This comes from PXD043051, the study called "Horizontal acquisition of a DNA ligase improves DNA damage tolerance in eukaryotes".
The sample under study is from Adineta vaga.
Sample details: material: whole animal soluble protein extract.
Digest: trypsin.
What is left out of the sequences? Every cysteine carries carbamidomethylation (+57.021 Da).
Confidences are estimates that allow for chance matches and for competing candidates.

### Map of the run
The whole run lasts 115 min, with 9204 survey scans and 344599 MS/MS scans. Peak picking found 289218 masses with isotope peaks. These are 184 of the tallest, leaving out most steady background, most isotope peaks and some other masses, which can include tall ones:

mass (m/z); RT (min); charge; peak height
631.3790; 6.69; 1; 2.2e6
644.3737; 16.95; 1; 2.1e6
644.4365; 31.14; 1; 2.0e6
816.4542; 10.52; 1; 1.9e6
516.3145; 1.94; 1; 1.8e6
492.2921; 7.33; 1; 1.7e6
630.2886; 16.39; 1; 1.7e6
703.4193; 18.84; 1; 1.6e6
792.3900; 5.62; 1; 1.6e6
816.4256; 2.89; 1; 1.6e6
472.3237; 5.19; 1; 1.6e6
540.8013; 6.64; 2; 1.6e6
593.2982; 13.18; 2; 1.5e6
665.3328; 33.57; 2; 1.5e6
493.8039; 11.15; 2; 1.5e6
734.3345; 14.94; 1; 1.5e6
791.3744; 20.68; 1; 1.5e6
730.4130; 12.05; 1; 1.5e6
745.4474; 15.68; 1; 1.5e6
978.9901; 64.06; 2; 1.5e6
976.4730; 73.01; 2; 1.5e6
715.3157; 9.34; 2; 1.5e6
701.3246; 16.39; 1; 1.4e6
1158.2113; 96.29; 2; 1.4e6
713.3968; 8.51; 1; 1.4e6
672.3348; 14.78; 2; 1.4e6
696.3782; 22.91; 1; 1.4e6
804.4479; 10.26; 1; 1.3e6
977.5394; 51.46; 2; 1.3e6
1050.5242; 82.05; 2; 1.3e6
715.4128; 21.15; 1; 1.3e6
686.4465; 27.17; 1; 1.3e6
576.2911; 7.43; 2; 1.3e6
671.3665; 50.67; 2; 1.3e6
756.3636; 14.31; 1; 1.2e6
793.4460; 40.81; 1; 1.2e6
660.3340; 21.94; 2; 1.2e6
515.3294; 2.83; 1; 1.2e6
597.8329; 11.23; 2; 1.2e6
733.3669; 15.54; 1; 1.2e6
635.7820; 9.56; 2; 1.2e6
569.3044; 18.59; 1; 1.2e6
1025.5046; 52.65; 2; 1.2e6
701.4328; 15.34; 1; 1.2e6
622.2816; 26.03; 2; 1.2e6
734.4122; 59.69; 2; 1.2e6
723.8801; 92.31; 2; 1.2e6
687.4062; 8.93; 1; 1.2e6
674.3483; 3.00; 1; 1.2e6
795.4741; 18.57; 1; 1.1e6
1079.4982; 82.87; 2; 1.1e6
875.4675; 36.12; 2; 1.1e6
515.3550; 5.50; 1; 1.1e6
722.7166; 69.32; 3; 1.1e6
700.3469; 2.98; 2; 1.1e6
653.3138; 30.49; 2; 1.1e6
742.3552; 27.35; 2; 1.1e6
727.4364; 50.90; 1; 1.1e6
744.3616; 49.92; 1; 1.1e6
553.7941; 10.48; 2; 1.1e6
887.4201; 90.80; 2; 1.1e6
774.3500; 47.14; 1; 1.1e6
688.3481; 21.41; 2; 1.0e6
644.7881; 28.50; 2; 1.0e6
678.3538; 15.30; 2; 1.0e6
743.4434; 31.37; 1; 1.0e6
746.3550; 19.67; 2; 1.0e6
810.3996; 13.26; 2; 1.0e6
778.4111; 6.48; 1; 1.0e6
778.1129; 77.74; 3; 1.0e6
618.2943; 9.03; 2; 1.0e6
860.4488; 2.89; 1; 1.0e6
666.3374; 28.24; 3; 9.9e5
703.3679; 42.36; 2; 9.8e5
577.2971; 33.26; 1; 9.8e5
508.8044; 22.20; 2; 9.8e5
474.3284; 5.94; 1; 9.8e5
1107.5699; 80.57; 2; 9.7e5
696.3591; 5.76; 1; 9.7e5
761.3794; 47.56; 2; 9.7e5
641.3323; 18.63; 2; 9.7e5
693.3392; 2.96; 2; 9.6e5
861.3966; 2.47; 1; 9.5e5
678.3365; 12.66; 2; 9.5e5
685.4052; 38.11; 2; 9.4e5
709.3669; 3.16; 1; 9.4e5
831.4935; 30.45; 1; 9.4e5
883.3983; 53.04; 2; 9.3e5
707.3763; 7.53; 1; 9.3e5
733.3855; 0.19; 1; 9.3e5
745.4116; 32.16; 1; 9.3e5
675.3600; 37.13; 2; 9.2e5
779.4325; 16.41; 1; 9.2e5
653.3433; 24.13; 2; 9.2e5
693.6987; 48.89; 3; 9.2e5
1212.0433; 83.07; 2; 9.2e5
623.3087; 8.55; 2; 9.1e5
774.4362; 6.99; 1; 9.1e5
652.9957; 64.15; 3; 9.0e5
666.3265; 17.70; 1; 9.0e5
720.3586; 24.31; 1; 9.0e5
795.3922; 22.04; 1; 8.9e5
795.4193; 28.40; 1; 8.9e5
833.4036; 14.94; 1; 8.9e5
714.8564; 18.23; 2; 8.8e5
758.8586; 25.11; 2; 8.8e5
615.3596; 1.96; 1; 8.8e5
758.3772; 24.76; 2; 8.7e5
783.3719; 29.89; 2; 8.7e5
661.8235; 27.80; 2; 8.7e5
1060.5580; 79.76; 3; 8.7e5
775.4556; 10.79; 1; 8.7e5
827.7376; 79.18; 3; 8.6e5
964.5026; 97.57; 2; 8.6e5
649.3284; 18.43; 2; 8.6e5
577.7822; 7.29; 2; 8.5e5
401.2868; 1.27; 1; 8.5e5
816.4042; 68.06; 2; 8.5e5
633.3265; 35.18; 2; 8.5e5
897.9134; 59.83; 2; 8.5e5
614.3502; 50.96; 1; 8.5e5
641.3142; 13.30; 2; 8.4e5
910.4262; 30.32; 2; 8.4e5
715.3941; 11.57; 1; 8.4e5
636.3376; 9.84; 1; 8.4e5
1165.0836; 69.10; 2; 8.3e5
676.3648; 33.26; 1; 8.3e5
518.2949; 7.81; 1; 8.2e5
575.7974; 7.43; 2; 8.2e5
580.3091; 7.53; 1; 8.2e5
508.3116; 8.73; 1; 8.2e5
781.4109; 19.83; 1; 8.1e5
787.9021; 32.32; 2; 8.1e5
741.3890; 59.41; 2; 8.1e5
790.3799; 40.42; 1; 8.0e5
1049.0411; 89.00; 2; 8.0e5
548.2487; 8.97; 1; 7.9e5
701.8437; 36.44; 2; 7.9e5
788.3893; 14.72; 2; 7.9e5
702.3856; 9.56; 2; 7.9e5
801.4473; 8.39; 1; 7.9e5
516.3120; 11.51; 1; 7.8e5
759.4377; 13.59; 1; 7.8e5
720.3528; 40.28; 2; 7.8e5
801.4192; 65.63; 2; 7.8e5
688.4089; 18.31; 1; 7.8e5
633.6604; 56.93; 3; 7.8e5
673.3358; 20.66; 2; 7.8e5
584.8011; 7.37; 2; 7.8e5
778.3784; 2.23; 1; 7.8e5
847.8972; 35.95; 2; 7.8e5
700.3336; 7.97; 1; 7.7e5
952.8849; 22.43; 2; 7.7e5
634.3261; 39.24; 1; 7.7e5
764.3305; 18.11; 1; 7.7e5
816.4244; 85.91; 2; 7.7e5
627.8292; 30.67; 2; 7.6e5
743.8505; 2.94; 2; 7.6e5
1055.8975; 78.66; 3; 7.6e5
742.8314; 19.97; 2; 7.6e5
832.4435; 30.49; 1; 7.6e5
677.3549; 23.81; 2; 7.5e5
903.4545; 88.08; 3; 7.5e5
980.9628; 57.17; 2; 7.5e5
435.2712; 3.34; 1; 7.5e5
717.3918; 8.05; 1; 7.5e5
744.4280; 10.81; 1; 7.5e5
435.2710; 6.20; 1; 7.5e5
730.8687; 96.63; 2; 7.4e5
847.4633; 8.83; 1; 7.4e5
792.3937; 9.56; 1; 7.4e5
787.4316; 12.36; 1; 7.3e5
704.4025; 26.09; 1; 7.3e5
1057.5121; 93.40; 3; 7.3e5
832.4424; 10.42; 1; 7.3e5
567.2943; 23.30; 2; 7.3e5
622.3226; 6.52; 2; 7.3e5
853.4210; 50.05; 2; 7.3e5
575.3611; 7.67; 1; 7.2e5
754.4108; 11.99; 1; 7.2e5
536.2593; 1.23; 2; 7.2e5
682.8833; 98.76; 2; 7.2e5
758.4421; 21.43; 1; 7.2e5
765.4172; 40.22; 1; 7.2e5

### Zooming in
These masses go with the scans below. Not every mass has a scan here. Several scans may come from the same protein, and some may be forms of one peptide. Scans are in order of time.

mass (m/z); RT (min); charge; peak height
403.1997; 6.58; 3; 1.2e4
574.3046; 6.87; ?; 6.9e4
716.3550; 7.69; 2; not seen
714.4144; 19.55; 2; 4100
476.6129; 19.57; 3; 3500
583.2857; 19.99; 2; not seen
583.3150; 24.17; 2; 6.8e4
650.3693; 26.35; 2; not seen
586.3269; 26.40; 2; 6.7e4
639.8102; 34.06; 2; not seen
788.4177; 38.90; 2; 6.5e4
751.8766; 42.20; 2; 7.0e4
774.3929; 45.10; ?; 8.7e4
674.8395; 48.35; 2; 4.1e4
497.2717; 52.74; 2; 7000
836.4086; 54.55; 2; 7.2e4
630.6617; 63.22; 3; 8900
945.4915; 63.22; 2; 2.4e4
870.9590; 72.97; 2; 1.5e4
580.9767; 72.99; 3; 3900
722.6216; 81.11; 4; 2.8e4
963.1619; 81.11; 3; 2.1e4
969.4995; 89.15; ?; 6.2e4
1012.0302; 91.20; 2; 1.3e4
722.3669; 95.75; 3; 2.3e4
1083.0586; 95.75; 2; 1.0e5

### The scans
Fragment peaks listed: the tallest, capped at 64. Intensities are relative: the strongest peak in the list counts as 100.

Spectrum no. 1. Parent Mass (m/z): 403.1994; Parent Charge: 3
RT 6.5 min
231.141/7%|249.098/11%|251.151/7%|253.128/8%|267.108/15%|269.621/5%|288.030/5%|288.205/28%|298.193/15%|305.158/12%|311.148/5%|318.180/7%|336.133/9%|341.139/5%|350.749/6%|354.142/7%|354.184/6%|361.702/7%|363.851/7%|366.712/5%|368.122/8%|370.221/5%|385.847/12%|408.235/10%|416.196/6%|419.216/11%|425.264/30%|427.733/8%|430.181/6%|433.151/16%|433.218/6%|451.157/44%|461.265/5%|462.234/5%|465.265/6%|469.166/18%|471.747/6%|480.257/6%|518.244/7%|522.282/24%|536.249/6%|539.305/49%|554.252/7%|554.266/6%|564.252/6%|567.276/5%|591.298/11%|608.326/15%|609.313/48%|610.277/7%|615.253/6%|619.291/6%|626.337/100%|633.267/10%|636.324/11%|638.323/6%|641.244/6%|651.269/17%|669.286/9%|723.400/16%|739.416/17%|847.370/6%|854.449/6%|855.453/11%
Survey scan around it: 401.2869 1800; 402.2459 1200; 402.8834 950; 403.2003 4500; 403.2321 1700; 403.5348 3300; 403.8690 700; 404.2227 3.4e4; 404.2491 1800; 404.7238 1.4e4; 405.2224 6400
Peptide call: EHSDLSNHLR
Estimated probability: 99%
Peak labels:
* 249.098 = b2-H2O
* 251.151 = int(HL)
* 267.108 = b2
* 288.205 = y2
* 305.158 = y5-NH3++
* 336.133 = b3-H2O
* 354.142 = b3
* 361.702 = y6-NH3++
* 370.221 = y6++
* 408.235 = y3-NH3
* 419.216 = y7-NH3++
* 425.264 = y3
* 427.733 = y7++
* 451.157 = b4-H2O
* 462.234 = y8-H2O++
* 469.166 = b4
* 522.282 = y4-NH3
* 539.305 = y4
* 564.252 = b5-H2O
* 608.326 = y5-H2O
* 609.313 = y5-NH3
* 626.337 = y5
* 651.269 = b6-H2O
* 669.286 = b6
* 739.416 = y6
* 854.449 = y7

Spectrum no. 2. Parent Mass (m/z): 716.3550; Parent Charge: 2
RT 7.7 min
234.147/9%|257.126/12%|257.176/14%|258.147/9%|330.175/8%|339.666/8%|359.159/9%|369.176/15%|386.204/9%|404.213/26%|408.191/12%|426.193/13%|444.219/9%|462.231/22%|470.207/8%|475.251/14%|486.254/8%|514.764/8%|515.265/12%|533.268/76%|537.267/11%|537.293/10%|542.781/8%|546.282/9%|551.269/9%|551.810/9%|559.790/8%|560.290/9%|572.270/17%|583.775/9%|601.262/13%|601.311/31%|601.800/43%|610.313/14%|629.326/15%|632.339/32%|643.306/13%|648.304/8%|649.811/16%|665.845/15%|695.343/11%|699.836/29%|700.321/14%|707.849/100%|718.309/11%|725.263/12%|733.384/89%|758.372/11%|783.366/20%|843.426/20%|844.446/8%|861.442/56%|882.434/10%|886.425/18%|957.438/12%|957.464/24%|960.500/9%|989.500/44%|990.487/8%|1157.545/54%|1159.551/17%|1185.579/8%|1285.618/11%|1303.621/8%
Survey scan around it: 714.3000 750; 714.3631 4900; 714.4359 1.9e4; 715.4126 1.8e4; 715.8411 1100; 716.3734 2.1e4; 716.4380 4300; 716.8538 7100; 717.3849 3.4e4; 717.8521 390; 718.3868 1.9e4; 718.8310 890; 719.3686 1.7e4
Peptide call: TEEIREQAAEQK
Estimated probability: 99%
Peak labels:
* 258.147 = y2-NH3
* 386.204 = y3-H2O
* 404.213 = y3
* 475.251 = y4
* 546.282 = y5
* 601.311 = y10++
* 629.326 = b5
* 643.306 = b11++
* 665.845 = y11++
* 707.849 = precursor-NH3++
* 758.372 = b6
* 886.425 = b7
* 957.464 = b8
* 1157.545 = b10
* 1285.618 = b11

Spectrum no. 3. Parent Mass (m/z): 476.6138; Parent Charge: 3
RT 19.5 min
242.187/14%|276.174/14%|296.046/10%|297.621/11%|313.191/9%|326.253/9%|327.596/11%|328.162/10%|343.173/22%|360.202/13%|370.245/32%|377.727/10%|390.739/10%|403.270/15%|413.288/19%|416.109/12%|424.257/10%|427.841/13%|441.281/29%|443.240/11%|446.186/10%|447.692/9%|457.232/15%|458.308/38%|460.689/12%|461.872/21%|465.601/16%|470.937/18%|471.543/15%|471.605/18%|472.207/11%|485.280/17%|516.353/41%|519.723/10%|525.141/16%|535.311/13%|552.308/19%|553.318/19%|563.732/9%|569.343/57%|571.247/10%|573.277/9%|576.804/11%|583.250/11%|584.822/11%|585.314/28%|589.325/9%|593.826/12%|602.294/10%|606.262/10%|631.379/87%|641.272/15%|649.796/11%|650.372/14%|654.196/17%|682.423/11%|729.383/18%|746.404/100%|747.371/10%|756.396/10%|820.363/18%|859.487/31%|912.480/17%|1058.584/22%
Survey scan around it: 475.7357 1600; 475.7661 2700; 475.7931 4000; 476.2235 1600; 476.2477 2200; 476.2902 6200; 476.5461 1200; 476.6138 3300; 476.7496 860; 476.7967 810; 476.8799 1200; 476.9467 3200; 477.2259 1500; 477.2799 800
Peptide call: KLQAQLDDLKQK
Estimated probability: 99%
Peak labels:
* 242.187 = b2
* 328.162 = int(QAQ)
* 370.245 = b3
* 403.270 = y3
* 413.288 = a4
* 424.257 = b4-NH3
* 441.281 = b4
* 457.232 = int(LDDL)
* 470.937 = precursor-NH3+++
* 472.207 = int(QLDD)
* 485.280 = y8-H2O++
* 516.353 = y4
* 552.308 = b5-NH3
* 569.343 = b5
* 584.822 = y10-H2O++
* 585.314 = y10-NH3++
* 593.826 = y10++
* 631.379 = y5
* 650.372 = y11++
* 682.423 = b6
* 729.383 = y6-NH3
* 746.404 = y6
* 859.487 = y7
* 912.480 = b8
* 1058.584 = y9

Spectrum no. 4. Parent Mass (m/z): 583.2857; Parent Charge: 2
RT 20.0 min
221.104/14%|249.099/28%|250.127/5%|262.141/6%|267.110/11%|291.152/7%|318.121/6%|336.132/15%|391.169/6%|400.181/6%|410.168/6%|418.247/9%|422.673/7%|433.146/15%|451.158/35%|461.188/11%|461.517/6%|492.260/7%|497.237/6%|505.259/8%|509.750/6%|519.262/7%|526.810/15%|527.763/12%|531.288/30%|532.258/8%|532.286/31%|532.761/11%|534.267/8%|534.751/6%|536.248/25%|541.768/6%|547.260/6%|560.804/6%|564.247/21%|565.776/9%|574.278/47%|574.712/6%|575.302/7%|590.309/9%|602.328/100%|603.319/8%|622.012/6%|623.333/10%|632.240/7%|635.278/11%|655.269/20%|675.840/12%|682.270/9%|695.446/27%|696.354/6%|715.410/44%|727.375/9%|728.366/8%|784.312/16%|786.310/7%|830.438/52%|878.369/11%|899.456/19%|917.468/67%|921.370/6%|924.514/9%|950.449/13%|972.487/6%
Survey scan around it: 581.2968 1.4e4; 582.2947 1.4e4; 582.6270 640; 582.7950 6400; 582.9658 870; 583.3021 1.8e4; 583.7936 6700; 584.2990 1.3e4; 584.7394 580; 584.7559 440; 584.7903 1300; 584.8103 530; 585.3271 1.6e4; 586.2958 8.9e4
Peptide call: [Glu->pyro-Glu]-EHSDLANELR
Estimated probability: 85%
Peak labels:
* 221.104 = a2
* 249.099 = b2
* 318.121 = b3-H2O
* 336.132 = b3
* 433.146 = b4-H2O
* 451.158 = b4
* 519.262 = y9-NH3++
* 527.763 = y9++
* 531.288 = y4
* 536.248 = a5
* 564.247 = b5
* 574.278 = precursor-H2O++
* 602.328 = y5
* 635.278 = b6
* 715.410 = y6
* 830.438 = y7
* 878.369 = b8
* 899.456 = y8-H2O
* 917.468 = y8

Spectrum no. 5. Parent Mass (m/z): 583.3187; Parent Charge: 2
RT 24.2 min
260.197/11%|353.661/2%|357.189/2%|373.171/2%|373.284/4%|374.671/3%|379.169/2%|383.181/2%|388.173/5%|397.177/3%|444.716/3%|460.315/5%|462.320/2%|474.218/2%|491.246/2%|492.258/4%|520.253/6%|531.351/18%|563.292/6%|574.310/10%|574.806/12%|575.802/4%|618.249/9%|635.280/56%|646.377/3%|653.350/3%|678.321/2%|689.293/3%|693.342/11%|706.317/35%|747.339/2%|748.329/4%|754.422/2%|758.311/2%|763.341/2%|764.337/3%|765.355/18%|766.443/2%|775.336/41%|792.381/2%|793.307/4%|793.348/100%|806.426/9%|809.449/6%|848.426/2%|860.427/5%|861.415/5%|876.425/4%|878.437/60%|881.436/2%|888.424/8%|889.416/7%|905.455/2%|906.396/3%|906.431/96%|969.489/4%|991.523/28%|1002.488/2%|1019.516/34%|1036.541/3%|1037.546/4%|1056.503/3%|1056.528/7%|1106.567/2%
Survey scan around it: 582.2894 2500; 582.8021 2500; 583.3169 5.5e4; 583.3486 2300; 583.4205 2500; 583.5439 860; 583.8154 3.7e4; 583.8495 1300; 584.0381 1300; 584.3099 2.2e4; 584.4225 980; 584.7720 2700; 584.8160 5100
Peptide call: RAEYDASLIK
Estimated probability: 99%
Peak labels:
* 260.197 = y2
* 353.661 = b6++
* 357.189 = b3
* 373.284 = y3
* 388.173 = b7-H2O++
* 397.177 = b7++
* 444.716 = b8-H2O++
* 460.315 = y4
* 492.258 = a4
* 520.253 = b4
* 531.351 = y5
* 574.310 = precursor-H2O++
* 574.806 = precursor-NH3++
* 618.249 = b5-NH3
* 635.280 = b5
* 646.377 = y6
* 678.321 = a6
* 689.293 = b6-NH3
* 706.317 = b6
* 765.355 = a7
* 775.336 = b7-H2O
* 793.348 = b7
* 809.449 = y7
* 878.437 = a8
* 888.424 = b8-H2O
* 906.431 = b8
* 991.523 = a9
* 1002.488 = b9-NH3
* 1019.516 = b9

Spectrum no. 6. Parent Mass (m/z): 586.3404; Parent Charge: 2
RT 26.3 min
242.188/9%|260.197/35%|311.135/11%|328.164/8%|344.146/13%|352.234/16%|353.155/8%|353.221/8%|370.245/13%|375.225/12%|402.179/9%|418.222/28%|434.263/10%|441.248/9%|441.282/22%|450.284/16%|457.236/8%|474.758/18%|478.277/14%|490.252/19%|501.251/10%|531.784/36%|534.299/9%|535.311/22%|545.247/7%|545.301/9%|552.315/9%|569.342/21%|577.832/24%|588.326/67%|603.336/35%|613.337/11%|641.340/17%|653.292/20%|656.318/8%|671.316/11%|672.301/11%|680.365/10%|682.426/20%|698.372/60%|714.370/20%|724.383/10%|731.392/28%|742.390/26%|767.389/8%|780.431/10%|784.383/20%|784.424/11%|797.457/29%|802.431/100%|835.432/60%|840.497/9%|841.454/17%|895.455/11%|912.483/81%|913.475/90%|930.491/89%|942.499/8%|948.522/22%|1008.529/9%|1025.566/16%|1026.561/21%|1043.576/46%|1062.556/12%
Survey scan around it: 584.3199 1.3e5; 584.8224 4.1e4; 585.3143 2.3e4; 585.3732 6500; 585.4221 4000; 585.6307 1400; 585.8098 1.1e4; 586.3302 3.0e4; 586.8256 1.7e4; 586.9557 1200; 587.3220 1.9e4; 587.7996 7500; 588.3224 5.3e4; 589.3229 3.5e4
Relative to scan 3, this peptide measures about 256.15 Da lighter. Recurring here: scan 3's b2, b3, b4, b5, b6 and b8. Moved by the same mass: that scan's y4 to 260.197 (y2 here), y5 to 375.225 (y3 here), y6 to 490.252 (y4 here), y7 to 603.336 (y5 here), y9 to 802.431 (y7 here).
Peptide call: KLQAQLDDLK
Estimated probability: 99%
Peak labels:
* 242.188 = b2
* 260.197 = y2
* 328.164 = int(QAQ)
* 344.146 = int(LDD)
* 352.234 = b3-H2O
* 353.221 = b3-NH3
* 370.245 = b3
* 375.225 = y3
* 441.248 = int(LQAQ)
* 441.282 = b4
* 457.236 = y8-NH3++
* 490.252 = y4
* 552.315 = b5-NH3
* 569.342 = b5
* 577.832 = precursor-NH3++
* 603.336 = y5
* 682.426 = b6
* 714.370 = y6-NH3
* 731.392 = y6
* 780.431 = b7-NH3
* 784.424 = y7-H2O
* 797.457 = b7
* 802.431 = y7
* 895.455 = b8-NH3
* 912.483 = b8
* 930.491 = y8
* 1008.529 = b9-NH3
* 1025.566 = b9
* 1043.576 = y9

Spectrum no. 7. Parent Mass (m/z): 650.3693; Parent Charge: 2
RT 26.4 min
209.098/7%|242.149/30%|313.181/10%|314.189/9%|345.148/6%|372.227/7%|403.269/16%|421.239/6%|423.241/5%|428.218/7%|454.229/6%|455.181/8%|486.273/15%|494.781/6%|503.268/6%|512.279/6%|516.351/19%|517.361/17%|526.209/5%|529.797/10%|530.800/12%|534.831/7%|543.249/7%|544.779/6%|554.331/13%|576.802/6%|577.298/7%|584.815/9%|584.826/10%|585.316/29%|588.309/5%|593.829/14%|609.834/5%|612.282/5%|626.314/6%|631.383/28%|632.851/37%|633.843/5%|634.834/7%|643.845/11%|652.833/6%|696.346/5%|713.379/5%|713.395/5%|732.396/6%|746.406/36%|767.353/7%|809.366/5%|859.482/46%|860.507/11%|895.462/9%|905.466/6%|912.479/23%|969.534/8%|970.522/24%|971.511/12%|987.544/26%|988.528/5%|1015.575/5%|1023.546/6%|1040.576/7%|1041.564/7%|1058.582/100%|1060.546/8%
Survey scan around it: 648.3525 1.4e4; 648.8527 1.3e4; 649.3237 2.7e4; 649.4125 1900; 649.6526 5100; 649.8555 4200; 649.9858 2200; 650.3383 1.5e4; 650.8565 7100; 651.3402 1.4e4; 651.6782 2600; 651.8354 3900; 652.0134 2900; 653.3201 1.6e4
Compared with scan 3, this peptide measures about 128.10 Da lighter. Recurring here: scan 3's y3, y4, y5, y6, y7, y9 and y10++. Shifted by that mass: scan 3's b3 to 242.149 (b2 here), b4 to 313.181 (b3 here), b6 to 554.331 (b5 here).
Peptide call: LQAQLDDLKQK
Estimated probability: 99%
Peak labels:
* 242.149 = b2
* 313.181 = b3
* 403.269 = y3
* 421.239 = y7-H2O++
* 423.241 = b4-H2O
* 516.351 = y4
* 529.797 = y9++
* 554.331 = b5
* 584.815 = y10-H2O++
* 585.316 = y10-NH3++
* 593.829 = y10++
* 631.383 = y5
* 746.406 = y6
* 767.353 = b7-NH3
* 859.482 = y7
* 969.534 = y8-H2O
* 970.522 = y8-NH3
* 987.544 = y8
* 1040.576 = y9-H2O
* 1041.564 = y9-NH3
* 1058.582 = y9

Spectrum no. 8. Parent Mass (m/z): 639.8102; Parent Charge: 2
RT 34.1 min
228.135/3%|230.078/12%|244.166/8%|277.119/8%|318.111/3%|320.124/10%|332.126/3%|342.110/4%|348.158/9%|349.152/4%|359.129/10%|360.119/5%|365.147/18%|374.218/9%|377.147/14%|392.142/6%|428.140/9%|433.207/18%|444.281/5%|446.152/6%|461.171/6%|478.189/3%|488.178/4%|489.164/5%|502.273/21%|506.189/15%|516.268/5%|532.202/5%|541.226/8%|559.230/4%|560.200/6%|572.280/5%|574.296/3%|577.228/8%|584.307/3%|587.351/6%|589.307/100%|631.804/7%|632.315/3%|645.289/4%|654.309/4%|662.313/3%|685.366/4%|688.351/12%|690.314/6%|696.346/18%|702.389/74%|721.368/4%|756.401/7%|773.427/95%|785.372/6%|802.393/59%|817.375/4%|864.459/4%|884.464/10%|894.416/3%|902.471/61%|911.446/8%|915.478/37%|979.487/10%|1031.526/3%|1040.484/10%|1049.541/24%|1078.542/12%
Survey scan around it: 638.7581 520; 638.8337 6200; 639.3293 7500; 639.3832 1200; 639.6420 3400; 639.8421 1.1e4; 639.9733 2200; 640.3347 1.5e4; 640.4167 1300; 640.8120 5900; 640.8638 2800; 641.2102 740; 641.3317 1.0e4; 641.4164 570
Peptide call: NDFEALSQAQR
Estimated probability: 99%
Peak labels:
* 230.078 = b2
* 277.119 = int(FE)
* 348.158 = int(FEA)
* 349.152 = a3
* 360.119 = b3-NH3
* 374.218 = y3
* 377.147 = b3
* 488.178 = b4-H2O
* 489.164 = b4-NH3
* 502.273 = y4
* 506.189 = b4
* 516.268 = y9-H2O++
* 560.200 = b5-NH3
* 572.280 = y5-NH3
* 577.228 = b5
* 589.307 = y5
* 662.313 = a6
* 685.366 = y6-NH3
* 690.314 = b6
* 702.389 = y6
* 756.401 = y7-NH3
* 773.427 = y7
* 884.464 = y8-H2O
* 902.471 = y8
* 1031.526 = y9-H2O
* 1049.541 = y9

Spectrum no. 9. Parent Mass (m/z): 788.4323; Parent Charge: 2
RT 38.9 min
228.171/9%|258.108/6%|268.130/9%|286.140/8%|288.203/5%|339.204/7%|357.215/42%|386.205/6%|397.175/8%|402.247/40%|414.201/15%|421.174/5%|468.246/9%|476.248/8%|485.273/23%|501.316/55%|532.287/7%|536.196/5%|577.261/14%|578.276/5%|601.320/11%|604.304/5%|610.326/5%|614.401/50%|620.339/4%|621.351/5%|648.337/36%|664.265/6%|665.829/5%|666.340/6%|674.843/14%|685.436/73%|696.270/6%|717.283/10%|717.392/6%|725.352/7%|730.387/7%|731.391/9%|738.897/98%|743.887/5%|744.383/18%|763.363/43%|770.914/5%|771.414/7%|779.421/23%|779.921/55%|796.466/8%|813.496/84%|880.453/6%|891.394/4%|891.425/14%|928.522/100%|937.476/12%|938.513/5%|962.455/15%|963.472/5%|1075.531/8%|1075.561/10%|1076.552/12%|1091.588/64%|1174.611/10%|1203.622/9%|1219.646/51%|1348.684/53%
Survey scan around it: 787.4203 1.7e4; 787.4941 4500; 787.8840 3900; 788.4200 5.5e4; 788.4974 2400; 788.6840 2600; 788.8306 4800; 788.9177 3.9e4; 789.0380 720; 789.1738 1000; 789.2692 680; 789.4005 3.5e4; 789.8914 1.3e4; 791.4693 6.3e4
Peptide call: VKEQYDQALVNLR
Estimated probability: 99%
Peak labels:
* 228.171 = b2
* 258.108 = int(EQ)
* 288.203 = y2
* 339.204 = b3-H2O
* 357.215 = b3
* 386.205 = int(KEQ)
* 402.247 = y3
* 421.174 = int(EQY)
* 468.246 = b4-NH3
* 485.273 = b4
* 501.316 = y4
* 536.196 = int(EQYD)
* 601.320 = y10-H2O++
* 610.326 = y10++
* 614.401 = y5
* 620.339 = a5
* 648.337 = b5
* 666.340 = y11-NH3++
* 674.843 = y11++
* 685.436 = y6
* 730.387 = y12-NH3++
* 738.897 = y12++
* 763.363 = b6
* 779.421 = precursor-H2O++
* 779.921 = precursor-NH3++
* 796.466 = y7-NH3
* 813.496 = y7
* 891.425 = b7
* 928.522 = y8
* 962.455 = b8
* 1091.588 = y9
* 1174.611 = b10
* 1219.646 = y10
* 1348.684 = y11

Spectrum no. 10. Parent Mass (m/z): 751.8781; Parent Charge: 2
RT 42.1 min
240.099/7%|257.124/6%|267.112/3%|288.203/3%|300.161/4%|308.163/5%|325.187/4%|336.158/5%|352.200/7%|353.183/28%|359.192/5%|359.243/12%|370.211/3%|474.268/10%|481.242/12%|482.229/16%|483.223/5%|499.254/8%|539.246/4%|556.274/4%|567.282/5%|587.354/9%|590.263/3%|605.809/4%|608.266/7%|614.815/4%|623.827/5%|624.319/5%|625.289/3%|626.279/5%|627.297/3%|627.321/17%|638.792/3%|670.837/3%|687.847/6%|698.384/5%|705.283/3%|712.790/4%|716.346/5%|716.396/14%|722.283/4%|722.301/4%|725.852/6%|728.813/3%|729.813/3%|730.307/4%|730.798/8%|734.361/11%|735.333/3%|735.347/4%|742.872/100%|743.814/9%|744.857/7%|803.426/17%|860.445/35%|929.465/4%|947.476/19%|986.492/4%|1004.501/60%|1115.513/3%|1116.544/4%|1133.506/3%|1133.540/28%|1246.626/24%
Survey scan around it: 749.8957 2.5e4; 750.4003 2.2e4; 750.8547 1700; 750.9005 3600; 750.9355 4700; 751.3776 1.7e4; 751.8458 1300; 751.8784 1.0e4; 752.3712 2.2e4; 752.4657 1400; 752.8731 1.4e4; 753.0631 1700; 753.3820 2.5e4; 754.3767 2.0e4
Peptide call: QQLEGSGSELDALR
Estimated probability: 99%
Peak labels:
* 240.099 = b2-NH3
* 257.124 = b2
* 288.203 = y2
* 352.200 = b3-H2O
* 353.183 = b3-NH3
* 359.243 = y3
* 370.211 = b3
* 474.268 = y4
* 481.242 = b4-H2O
* 482.229 = b4-NH3
* 499.254 = b4
* 539.246 = b5-NH3
* 556.274 = b5
* 567.282 = y11++
* 587.354 = y5
* 614.815 = y12-H2O++
* 623.827 = y12++
* 625.289 = b6-H2O
* 626.279 = b6-NH3
* 687.847 = y13++
* 698.384 = y6-H2O
* 716.396 = y6
* 742.872 = precursor-H2O++
* 803.426 = y7
* 860.445 = y8
* 929.465 = y9-H2O
* 947.476 = y9
* 986.492 = y10-H2O
* 1004.501 = y10
* 1115.513 = y11-H2O
* 1133.540 = y11
* 1246.626 = y12

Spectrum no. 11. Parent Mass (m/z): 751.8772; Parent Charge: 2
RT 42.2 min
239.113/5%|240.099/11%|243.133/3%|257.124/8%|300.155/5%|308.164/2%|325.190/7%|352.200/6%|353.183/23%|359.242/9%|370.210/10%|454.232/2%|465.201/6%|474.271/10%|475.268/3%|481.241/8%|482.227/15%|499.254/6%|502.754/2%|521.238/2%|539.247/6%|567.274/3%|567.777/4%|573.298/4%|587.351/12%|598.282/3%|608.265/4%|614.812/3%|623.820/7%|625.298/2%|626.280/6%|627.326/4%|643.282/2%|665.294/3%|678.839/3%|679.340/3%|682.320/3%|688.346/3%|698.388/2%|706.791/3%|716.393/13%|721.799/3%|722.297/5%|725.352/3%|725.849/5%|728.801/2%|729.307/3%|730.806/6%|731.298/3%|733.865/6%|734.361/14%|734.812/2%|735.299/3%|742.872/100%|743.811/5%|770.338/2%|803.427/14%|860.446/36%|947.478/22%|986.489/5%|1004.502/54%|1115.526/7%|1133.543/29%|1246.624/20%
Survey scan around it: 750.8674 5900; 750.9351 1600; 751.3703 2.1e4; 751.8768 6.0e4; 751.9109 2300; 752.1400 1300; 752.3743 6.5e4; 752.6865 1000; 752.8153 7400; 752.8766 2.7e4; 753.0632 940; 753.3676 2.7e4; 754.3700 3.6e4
The same precursor as scan 10 and at about the same time. Recurring here: that scan's y7, y8, y9, y10, y11, y11++, y12 and y12++.
Peptide call: QQLEGSGSELDALR
Estimated probability: 99%
Peak labels:
* 239.113 = b2-H2O
* 240.099 = b2-NH3
* 243.133 = int(LE)
* 257.124 = b2
* 300.155 = int(LEG)
* 352.200 = b3-H2O
* 353.183 = b3-NH3
* 359.242 = y3
* 370.210 = b3
* 474.271 = y4
* 481.241 = b4-H2O
* 482.227 = b4-NH3
* 499.254 = b4
* 502.754 = y10++
* 539.247 = b5-NH3
* 567.274 = y11++
* 567.777 = y11++ isotope
* 587.351 = y5
* 614.812 = y12-H2O++
* 623.820 = y12++
* 625.298 = b6-H2O
* 626.280 = b6-NH3
* 678.839 = y13-H2O++
* 679.340 = y13-NH3++
* 682.320 = b7-H2O
* 698.388 = y6-H2O
* 716.393 = y6
* 742.872 = precursor-H2O++
* 770.338 = b8-NH3
* 803.427 = y7
* 860.446 = y8
* 947.478 = y9
* 986.489 = y10-H2O
* 1004.502 = y10
* 1115.526 = y11-H2O
* 1133.543 = y11
* 1246.624 = y12

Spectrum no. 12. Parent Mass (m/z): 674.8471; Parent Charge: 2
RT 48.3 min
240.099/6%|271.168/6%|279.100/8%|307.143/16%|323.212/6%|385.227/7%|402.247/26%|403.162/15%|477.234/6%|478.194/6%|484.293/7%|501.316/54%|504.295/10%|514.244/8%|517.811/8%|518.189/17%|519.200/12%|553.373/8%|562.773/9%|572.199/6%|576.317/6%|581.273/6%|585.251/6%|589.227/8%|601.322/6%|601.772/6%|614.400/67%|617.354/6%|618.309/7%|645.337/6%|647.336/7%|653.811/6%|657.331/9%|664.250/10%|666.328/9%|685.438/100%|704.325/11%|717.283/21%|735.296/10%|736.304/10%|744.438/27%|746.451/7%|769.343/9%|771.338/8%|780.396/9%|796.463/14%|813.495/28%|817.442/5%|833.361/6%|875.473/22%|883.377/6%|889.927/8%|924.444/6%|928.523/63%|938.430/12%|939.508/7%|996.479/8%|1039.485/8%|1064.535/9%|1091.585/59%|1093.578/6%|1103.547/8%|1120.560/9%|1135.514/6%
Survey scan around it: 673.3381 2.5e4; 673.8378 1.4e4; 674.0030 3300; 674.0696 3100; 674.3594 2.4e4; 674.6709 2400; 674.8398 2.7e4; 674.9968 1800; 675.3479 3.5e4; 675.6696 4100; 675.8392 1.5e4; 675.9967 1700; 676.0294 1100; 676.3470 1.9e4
Compared with scan 9, the neutral mass is about 227.17 Da lighter. The peaks in common include that scan's y3, y4, y5, y6, y7, y8 and y9. Moved by the same mass: that scan's b8 to 735.296 (b6 here).
Peptide call: EQYDQALVNLR
Estimated probability: 99%
Peak labels:
* 240.099 = b2-H2O
* 279.100 = int(YD)
* 402.247 = y3
* 403.162 = b3-H2O
* 478.194 = int(YDQA)
* 484.293 = y4-NH3
* 501.316 = y4
* 518.189 = b4-H2O
* 601.322 = y10-H2O++
* 614.400 = y5
* 685.438 = y6
* 717.283 = b6-H2O
* 735.296 = b6
* 796.463 = y7-NH3
* 813.495 = y7
* 928.523 = y8
* 1091.585 = y9

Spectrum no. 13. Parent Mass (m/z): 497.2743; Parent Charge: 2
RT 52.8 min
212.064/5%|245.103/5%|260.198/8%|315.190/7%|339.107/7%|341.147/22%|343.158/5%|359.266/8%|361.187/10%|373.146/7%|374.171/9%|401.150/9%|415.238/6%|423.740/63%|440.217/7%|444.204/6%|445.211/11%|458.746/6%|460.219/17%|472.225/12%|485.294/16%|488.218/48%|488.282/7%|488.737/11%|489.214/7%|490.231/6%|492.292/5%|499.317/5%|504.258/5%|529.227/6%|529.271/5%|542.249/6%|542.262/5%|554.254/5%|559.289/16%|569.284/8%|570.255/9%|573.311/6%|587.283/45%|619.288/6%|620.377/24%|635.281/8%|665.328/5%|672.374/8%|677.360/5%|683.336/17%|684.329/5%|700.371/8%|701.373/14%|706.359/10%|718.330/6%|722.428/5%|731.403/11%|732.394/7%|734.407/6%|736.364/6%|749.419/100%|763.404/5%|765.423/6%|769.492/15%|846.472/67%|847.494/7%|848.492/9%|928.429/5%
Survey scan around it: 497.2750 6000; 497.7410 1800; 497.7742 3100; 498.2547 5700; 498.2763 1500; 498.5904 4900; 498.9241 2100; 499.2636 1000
Peptide call: FPENFVLK
Estimated probability: 99%
Peak labels:
* 260.198 = y2
* 341.147 = int(PEN)
* 359.266 = y3
* 361.187 = int(NFV)
* 374.171 = b3
* 423.740 = y7++
* 460.219 = a4
* 488.218 = b4
* 490.231 = int(ENFV)
* 587.283 = int(PENFV)
* 620.377 = y5
* 635.281 = b5
* 700.371 = int(PENFVL)
* 731.403 = y6-H2O
* 732.394 = y6-NH3
* 749.419 = y6
* 846.472 = y7

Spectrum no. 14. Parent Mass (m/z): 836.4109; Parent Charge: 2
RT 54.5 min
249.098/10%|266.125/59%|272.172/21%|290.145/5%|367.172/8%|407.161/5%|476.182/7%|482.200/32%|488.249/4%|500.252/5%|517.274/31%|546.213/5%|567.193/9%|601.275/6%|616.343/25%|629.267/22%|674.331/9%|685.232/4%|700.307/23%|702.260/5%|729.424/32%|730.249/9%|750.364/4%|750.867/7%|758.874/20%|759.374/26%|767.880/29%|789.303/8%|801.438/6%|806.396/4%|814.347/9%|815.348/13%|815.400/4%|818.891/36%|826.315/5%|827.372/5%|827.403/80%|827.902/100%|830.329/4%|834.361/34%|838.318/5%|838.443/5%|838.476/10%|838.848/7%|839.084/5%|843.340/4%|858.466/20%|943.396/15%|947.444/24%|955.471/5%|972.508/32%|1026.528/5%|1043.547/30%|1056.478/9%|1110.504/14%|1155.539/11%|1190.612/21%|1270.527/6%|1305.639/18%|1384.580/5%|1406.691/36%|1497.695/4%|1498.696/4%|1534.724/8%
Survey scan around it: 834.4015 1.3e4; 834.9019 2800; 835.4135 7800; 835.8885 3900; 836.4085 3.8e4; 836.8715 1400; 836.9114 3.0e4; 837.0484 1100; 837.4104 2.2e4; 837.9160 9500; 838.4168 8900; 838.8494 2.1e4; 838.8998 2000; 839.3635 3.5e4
Peptide call: HQTDFANELVNLDR
Estimated probability: 99%
Peak labels:
* 249.098 = b2-NH3
* 266.125 = b2
* 290.145 = y2
* 367.172 = b3
* 482.200 = b4
* 500.252 = y4-NH3
* 517.274 = y4
* 601.275 = a5
* 616.343 = y5
* 629.267 = b5
* 700.307 = b6
* 729.424 = y6
* 758.874 = y13-H2O++
* 759.374 = y13-H2O++ isotope
* 767.880 = y13++
* 814.347 = b7
* 827.403 = precursor-H2O++
* 827.902 = precursor-NH3++
* 858.466 = y7
* 943.396 = b8
* 955.471 = y8-NH3
* 972.508 = y8
* 1026.528 = y9-NH3
* 1043.547 = y9
* 1056.478 = b9
* 1155.539 = b10
* 1190.612 = y10
* 1305.639 = y11
* 1406.691 = y12
* 1497.695 = b13
* 1498.696 = b13 isotope

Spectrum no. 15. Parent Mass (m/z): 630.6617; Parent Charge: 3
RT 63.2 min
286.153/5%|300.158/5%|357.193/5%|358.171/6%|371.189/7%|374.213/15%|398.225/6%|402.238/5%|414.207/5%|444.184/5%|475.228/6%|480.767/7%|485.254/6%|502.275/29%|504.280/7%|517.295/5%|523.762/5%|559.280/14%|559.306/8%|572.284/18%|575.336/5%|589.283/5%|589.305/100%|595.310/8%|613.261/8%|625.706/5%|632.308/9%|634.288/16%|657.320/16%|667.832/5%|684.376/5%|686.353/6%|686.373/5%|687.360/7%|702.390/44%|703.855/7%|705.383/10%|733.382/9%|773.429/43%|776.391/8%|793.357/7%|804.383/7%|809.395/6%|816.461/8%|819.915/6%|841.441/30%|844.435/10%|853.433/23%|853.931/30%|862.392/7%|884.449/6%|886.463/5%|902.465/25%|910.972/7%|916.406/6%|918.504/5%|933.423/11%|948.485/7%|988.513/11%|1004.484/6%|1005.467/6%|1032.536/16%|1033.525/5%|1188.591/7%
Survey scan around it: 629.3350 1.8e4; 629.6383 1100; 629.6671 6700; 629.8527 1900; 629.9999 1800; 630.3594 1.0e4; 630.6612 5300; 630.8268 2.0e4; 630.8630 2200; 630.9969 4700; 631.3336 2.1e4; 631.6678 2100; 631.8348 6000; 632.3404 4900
Against scan 8, the neutral mass is about 611.36 Da heavier. Recurring here: that scan's y3, y4, y5, y6, y7 and y8. Moved by the same mass: scan 8's b2 to 841.441 (b8 here), b3 to 988.513 (b9 here), b5 to 1188.591 (b11 here).
Peptide call: AIADIKNDFEALSQAQR
Estimated probability: 99%
Peak labels:
* 286.153 = y2-NH3
* 300.158 = int(IAD)
* 357.193 = y3-NH3
* 358.171 = int(KND)
* 371.189 = b4
* 374.213 = y3
* 502.275 = y4
* 559.280 = b10++
* 572.284 = y5-NH3
* 589.305 = y5
* 684.376 = y6-H2O
* 702.390 = y6
* 703.855 = y12++
* 773.429 = y7
* 809.395 = y14-NH3++
* 841.441 = b8
* 853.433 = y15++
* 853.931 = y15++ isotope
* 902.465 = y8
* 988.513 = b9
* 1188.591 = b11

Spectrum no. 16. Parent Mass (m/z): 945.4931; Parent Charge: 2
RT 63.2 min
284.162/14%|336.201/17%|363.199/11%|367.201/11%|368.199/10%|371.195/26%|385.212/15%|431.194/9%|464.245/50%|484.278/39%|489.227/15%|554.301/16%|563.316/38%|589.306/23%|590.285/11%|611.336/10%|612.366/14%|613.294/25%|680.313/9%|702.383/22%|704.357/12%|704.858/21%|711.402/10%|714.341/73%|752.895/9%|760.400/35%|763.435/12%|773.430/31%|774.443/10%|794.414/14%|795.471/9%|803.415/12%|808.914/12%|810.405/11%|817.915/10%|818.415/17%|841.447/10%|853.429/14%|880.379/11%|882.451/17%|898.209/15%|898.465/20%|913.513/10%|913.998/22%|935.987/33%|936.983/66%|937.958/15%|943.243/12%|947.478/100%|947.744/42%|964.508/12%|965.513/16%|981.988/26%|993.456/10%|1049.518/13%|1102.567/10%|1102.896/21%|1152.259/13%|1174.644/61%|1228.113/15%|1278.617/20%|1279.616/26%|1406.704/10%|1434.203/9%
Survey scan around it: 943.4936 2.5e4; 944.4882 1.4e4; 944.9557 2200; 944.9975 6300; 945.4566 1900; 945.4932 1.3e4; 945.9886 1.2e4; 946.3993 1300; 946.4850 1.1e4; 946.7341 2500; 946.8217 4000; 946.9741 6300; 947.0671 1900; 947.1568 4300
Same neutral mass as scan 15, in a different charge state and at about the same time. Recurring here: that scan's b4, b8, y5, y6, y7 and y15++.
Peptide call: AIADIKNDFEALSQAQR
Estimated probability: 99%
Peak labels:
* 371.195 = b4
* 484.278 = b5
* 589.306 = y5
* 612.366 = b6
* 702.383 = y6
* 760.400 = y13++
* 773.430 = y7
* 794.414 = b15++
* 808.914 = y14-H2O++
* 817.915 = y14++
* 818.415 = y14++ isotope
* 841.447 = b8
* 853.429 = y15++
* 936.983 = precursor-NH3++
* 1278.617 = y11
* 1279.616 = y11 isotope
* 1406.704 = y12

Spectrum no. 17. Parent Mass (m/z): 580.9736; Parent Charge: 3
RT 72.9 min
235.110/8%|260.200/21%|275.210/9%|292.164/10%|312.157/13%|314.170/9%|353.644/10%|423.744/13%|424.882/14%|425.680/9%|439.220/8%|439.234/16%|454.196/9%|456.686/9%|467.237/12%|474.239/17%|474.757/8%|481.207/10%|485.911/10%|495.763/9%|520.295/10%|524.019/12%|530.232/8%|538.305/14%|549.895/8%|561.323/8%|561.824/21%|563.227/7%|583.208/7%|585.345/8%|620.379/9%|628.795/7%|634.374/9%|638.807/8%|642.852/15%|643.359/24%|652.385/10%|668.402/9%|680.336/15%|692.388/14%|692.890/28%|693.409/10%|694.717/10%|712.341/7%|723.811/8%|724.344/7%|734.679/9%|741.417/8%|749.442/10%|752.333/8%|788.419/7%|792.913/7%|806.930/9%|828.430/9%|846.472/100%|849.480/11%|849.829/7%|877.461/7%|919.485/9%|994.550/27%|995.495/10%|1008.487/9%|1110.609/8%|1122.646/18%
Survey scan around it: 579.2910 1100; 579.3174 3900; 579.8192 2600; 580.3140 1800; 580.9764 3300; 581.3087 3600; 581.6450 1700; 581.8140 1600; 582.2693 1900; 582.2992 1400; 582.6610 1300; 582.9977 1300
Compared with scan 13, the neutral mass is about 747.36 Da heavier. Recurring here: that scan's y2, y5, y7 and y7++.
Peptide call: EDLVYKFPENFVLK
Estimated probability: 90%
Peak labels:
* 260.200 = y2
* 423.744 = y7++
* 439.220 = b4-H2O
* 439.234 = int(YKF)
* 538.305 = int(VYKF)
* 561.323 = y9++
* 620.379 = y5
* 642.852 = y10++
* 692.388 = y11++
* 846.472 = y7
* 877.461 = b7-H2O

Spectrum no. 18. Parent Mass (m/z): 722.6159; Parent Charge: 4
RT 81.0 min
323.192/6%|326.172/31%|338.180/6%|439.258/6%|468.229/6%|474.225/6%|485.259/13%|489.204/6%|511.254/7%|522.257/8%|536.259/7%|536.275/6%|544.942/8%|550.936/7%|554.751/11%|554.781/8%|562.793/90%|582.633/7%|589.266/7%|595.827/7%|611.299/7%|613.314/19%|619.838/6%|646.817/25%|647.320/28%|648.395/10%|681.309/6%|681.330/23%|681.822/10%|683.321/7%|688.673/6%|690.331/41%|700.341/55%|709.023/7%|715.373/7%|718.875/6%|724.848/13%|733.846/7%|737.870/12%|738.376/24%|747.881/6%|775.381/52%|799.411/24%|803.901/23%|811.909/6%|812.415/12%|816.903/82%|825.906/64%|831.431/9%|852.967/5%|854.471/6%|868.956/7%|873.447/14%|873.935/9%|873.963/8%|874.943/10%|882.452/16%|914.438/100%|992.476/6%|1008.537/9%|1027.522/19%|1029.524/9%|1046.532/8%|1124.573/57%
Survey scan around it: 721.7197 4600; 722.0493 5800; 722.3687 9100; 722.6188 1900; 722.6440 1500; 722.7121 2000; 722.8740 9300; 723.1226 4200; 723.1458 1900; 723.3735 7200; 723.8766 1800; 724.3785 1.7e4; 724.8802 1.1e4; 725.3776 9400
Peptide call: AIHEEERNELASLGTLPIDVSQFYR
Estimated probability: 99%
Peak labels:
* 326.172 = int(PID)
* 338.180 = y2
* 439.258 = int(LPID)
* 468.229 = y3-NH3
* 485.259 = y3
* 550.936 = b15+++
* 554.751 = b9++
* 562.793 = y9++
* 611.299 = b10++
* 613.314 = y4
* 646.817 = b11++
* 647.320 = b11++ isotope
* 681.330 = b12-H2O++
* 681.822 = b12-NH3++
* 683.321 = y5-NH3
* 690.331 = b12++
* 700.341 = y5
* 737.870 = b13-H2O++
* 775.381 = b14++
* 799.411 = y6
* 816.903 = b15-H2O++
* 825.906 = b15++
* 873.447 = b16-H2O++
* 873.935 = b16-NH3++
* 882.452 = b16++
* 914.438 = y7
* 1027.522 = y8
* 1124.573 = y9

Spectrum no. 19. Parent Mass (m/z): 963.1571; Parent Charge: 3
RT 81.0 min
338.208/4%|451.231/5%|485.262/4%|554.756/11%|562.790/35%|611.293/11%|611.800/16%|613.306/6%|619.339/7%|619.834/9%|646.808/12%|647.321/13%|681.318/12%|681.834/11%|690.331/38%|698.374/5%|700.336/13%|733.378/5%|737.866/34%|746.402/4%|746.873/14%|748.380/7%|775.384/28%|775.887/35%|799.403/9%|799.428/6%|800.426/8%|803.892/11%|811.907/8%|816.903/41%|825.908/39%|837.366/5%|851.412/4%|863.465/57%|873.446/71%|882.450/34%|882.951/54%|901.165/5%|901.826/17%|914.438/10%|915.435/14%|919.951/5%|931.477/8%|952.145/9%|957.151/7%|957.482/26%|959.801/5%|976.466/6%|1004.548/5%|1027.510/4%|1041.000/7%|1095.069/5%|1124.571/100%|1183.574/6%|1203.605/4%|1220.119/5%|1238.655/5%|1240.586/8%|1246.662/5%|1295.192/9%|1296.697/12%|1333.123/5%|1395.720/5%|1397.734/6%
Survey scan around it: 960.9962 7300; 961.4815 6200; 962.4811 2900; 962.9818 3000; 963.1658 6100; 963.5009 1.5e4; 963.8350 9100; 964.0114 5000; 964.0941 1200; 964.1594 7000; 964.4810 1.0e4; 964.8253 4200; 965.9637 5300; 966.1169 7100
Same neutral mass as scan 18, in a different charge state and at about the same time. Shared peaks include scan 18's b16++, y4, y5, y6, y7, y8, y9 and y9++.
Peptide call: AIHEEERNELASLGTLPIDVSQFYR
Estimated probability: 99%
Peak labels:
* 451.231 = b4
* 554.756 = b9++
* 562.790 = y9++
* 611.293 = b10++
* 611.800 = b10++ isotope
* 613.306 = y4
* 619.339 = y10++
* 646.808 = b11++
* 681.318 = b12-H2O++
* 690.331 = b12++
* 698.374 = y12++
* 700.336 = y5
* 737.866 = b13-H2O++
* 746.402 = y13-NH3++
* 746.873 = b13++
* 775.384 = b14++
* 775.887 = b14++ isotope
* 799.403 = y6
* 816.903 = b15-H2O++
* 825.908 = b15++
* 873.446 = b16-H2O++
* 882.450 = b16++
* 882.951 = b16++ isotope
* 914.438 = y7
* 957.151 = precursor-H2O+++
* 957.482 = precursor-NH3+++
* 1027.510 = y8
* 1124.571 = y9
* 1395.720 = y12

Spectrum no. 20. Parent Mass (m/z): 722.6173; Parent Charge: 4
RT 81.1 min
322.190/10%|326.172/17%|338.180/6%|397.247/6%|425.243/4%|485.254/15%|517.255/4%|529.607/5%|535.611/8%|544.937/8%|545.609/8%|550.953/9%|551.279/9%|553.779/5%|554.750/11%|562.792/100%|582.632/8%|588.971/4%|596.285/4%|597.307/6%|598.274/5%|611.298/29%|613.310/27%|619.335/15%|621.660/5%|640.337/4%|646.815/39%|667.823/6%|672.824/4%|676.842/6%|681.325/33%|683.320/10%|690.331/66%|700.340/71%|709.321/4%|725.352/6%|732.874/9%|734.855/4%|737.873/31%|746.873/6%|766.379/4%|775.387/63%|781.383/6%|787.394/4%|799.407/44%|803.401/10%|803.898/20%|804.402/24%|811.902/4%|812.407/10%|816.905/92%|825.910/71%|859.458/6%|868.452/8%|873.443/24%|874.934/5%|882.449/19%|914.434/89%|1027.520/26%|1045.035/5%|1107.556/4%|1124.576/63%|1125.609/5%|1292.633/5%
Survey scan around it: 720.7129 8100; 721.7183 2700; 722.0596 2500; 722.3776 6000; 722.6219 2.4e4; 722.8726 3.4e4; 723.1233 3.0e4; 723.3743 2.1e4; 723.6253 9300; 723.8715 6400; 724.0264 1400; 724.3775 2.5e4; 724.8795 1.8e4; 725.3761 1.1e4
Same precursor as scan 18 and at about the same time. The peaks in common include scan 18's y3, y4, y5, y6, y7, y8, y9 and y9++.
Peptide call: AIHEEERNELASLGTLPIDVSQFYR
Estimated probability: 99%
Peak labels:
* 322.190 = b3
* 326.172 = int(PID)
* 338.180 = y2
* 425.243 = int(PIDV)
* 485.254 = y3
* 517.255 = b14+++
* 553.779 = y9-H2O++
* 554.750 = b9++
* 562.792 = y9++
* 596.285 = y4-NH3
* 611.298 = b10++
* 613.310 = y4
* 619.335 = y10++
* 646.815 = b11++
* 681.325 = b12-H2O++
* 683.320 = y5-NH3
* 690.331 = b12++
* 700.340 = y5
* 709.321 = b6
* 737.873 = b13-H2O++
* 746.873 = b13++
* 766.379 = b14-H2O++
* 775.387 = b14++
* 799.407 = y6
* 816.905 = b15-H2O++
* 825.910 = b15++
* 873.443 = b16-H2O++
* 882.449 = b16++
* 914.434 = y7
* 1027.520 = y8
* 1045.035 = b19++
* 1107.556 = y9-NH3
* 1124.576 = y9
* 1292.633 = b11

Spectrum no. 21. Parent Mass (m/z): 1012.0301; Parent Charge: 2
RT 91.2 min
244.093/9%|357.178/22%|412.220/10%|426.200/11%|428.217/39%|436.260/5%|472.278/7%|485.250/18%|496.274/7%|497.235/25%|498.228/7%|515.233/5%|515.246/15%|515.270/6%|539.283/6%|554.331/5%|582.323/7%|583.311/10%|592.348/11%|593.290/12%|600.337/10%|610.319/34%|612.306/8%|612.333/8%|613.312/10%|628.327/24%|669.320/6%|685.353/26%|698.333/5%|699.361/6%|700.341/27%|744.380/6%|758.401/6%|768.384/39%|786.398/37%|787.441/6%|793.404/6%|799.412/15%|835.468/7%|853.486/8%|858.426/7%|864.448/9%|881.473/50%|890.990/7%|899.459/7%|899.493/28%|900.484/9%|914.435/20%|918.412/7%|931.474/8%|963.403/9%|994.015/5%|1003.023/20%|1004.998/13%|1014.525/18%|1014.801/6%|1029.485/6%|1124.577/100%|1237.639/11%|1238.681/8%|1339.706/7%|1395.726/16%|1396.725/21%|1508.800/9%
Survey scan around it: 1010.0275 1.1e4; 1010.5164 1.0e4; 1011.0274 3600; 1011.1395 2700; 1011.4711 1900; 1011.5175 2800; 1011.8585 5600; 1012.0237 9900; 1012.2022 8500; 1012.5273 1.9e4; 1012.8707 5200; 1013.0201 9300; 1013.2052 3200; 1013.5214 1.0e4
Relative to scan 18, the neutral mass is about 864.39 Da lighter. The peaks in common include that scan's y3, y4, y5, y6, y7 and y9.
Peptide call: NELASLGTLPIDVSQFYR
Estimated probability: 99%
Peak labels:
* 244.093 = b2
* 357.178 = b3
* 428.217 = b4
* 485.250 = y3
* 497.235 = b5-H2O
* 498.228 = b5-NH3
* 515.246 = b5
* 600.337 = a6
* 610.319 = b6-H2O
* 613.312 = y4
* 628.327 = b6
* 685.353 = b7
* 700.341 = y5
* 758.401 = a8
* 768.384 = b8-H2O
* 786.398 = b8
* 799.412 = y6
* 881.473 = b9-H2O
* 899.493 = b9
* 914.435 = y7
* 1003.023 = precursor-H2O++
* 1124.577 = y9
* 1237.639 = y10
* 1395.726 = y12
* 1396.725 = y12 isotope
* 1508.800 = y13

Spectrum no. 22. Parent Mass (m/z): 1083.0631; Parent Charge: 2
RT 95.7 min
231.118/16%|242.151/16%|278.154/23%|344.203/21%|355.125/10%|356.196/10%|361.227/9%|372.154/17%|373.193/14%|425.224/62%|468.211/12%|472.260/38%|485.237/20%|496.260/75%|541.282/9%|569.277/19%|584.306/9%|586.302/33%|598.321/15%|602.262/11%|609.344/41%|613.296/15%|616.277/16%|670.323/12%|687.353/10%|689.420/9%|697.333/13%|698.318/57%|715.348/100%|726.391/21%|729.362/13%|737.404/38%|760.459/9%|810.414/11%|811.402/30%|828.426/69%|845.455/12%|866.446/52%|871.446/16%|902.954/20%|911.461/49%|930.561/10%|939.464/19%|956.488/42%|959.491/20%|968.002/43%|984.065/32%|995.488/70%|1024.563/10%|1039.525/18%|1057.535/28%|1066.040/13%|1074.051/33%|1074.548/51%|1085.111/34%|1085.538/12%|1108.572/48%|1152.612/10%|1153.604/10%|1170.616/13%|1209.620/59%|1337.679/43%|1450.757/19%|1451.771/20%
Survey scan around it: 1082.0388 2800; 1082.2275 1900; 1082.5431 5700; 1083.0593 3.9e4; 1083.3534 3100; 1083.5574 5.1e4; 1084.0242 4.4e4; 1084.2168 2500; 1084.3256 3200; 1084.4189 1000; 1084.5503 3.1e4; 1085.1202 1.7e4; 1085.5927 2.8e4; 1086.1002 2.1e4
Peptide call: VMIQNELQTLEEQLAFMK
Estimated probability: 99%
Peak labels:
* 231.118 = b2
* 242.151 = int(IQ)
* 278.154 = y2
* 344.203 = b3
* 356.196 = int(IQN)
* 372.154 = int(QNE)
* 373.193 = int(MIQ)
* 425.224 = y3
* 472.260 = b4
* 485.237 = int(IQNE)
* 496.260 = y4
* 569.277 = b5-NH3
* 586.302 = b5
* 609.344 = y5
* 687.353 = a6
* 697.333 = b6-H2O
* 698.318 = b6-NH3
* 715.348 = b6
* 737.404 = y6
* 810.414 = b7-H2O
* 811.402 = b7-NH3
* 828.426 = b7
* 866.446 = y7
* 902.954 = y15-NH3++
* 911.461 = y15++
* 939.464 = b8-NH3
* 956.488 = b8
* 959.491 = y16-NH3++
* 968.002 = y16++
* 995.488 = y8
* 1039.525 = b9-H2O
* 1057.535 = b9
* 1074.051 = precursor-H2O++
* 1074.548 = precursor-NH3++
* 1108.572 = y9
* 1152.612 = b10-H2O
* 1153.604 = b10-NH3
* 1170.616 = b10
* 1209.620 = y10
* 1337.679 = y11
* 1450.757 = y12
* 1451.771 = y12 isotope

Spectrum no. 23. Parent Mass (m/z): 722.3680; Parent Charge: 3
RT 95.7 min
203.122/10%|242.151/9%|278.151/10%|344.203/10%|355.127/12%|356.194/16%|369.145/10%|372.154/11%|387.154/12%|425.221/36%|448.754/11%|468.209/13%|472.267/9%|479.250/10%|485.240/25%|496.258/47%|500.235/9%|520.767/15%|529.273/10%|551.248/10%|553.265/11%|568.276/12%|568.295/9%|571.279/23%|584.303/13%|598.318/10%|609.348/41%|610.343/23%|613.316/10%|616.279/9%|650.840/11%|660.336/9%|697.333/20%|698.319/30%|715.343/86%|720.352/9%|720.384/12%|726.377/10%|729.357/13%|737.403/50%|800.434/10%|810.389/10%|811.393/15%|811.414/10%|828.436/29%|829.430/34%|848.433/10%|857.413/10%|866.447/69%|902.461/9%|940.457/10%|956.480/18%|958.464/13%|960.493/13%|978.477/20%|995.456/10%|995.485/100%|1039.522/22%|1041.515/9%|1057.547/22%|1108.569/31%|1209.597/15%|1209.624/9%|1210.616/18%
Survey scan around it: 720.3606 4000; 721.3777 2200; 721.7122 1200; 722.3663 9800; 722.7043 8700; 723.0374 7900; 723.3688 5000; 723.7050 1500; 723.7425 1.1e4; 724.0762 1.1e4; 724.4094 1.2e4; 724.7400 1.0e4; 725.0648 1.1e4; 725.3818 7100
Same neutral mass as scan 22, at another charge and at about the same time. The peaks in common include scan 22's y3, y4, y5, y6, y7, y8, y9 and y10.
Peptide call: VMIQNELQTLEEQLAFMK
Estimated probability: 99%
Peak labels:
* 203.122 = a2
* 242.151 = int(IQ)
* 278.151 = y2
* 344.203 = b3
* 356.194 = int(IQN)
* 372.154 = int(QNE)
* 387.154 = int(EEQ)
* 425.221 = y3
* 472.267 = b4
* 485.240 = int(IQNE)
* 496.258 = y4
* 500.235 = int(LEEQ)
* 568.295 = b5-H2O
* 609.348 = y5
* 660.336 = y11-H2O++
* 697.333 = b6-H2O
* 698.319 = b6-NH3
* 715.343 = b6
* 720.384 = y6-NH3
* 737.403 = y6
* 800.434 = a7
* 811.393 = b7-NH3
* 828.436 = b7
* 848.433 = y7-H2O
* 866.447 = y7
* 902.461 = y15-H2O++
* 956.480 = b8
* 978.477 = y8-NH3
* 995.485 = y8
* 1039.522 = b9-H2O
* 1057.547 = b9
* 1108.569 = y9
* 1209.624 = y10

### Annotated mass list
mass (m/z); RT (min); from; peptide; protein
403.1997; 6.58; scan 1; EHSDLSNHLR; Uncharacterized protein (A0A814NL93)
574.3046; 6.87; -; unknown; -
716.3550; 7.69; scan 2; TEEIREQAAEQK; Uncharacterized protein (A0A814NL93)
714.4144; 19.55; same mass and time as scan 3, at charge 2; KLQAQLDDLKQK; Uncharacterized protein (A0A814NL93)
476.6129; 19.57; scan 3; KLQAQLDDLKQK; Uncharacterized protein (A0A814NL93)
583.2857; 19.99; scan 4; [Glu->pyro-Glu]-EHSDLANELR; a variant or close relative of Uncharacterized protein (A0A814NL93)
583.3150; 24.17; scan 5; RAEYDASLIK; Uncharacterized protein (A0A814NL93)
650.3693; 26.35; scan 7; LQAQLDDLKQK; Uncharacterized protein (A0A814NL93)
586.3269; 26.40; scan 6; KLQAQLDDLK; Uncharacterized protein (A0A814NL93)
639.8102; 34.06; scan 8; NDFEALSQAQR; Uncharacterized protein (A0A814NL93)
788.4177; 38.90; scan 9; VKEQYDQALVNLR; Uncharacterized protein (A0A814NL93)
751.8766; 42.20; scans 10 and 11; QQLEGSGSELDALR; Uncharacterized protein (A0A814NL93)
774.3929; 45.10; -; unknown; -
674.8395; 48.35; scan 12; EQYDQALVNLR; Uncharacterized protein (A0A814NL93)
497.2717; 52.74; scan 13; FPENFVLK; a variant or close relative of Uncharacterized protein (A0A814NL93)
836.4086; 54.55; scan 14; HQTDFANELVNLDR; Uncharacterized protein (A0A814NL93)
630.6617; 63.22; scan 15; AIADIKNDFEALSQAQR; Uncharacterized protein (A0A814NL93)
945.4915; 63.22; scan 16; AIADIKNDFEALSQAQR; Uncharacterized protein (A0A814NL93)
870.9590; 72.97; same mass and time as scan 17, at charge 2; EDLVYKFPENFVLK; a variant or close relative of Uncharacterized protein (A0A814NL93)
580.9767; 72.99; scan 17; EDLVYKFPENFVLK; a variant or close relative of Uncharacterized protein (A0A814NL93)
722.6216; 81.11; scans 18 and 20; AIHEEERNELASLGTLPIDVSQFYR; Uncharacterized protein (A0A814NL93)
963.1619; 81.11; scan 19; AIHEEERNELASLGTLPIDVSQFYR; Uncharacterized protein (A0A814NL93)
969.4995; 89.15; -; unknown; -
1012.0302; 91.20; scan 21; NELASLGTLPIDVSQFYR; Uncharacterized protein (A0A814NL93)
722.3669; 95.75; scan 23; VMIQNELQTLEEQLAFMK; Uncharacterized protein (A0A814NL93)
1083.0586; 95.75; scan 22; VMIQNELQTLEEQLAFMK; Uncharacterized protein (A0A814NL93)

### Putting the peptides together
- Scans 1, 2, 3, 4, 5, 6, 7, 8, 9, 10, 11, 12, 13, 14, 15, 16, 17, 18, 19, 20, 21, 22 and 23: 18 peptides of Uncharacterized protein (XAT740_LOCUS17889, A0A814NL93, Adineta ricciae) or of its close relatives.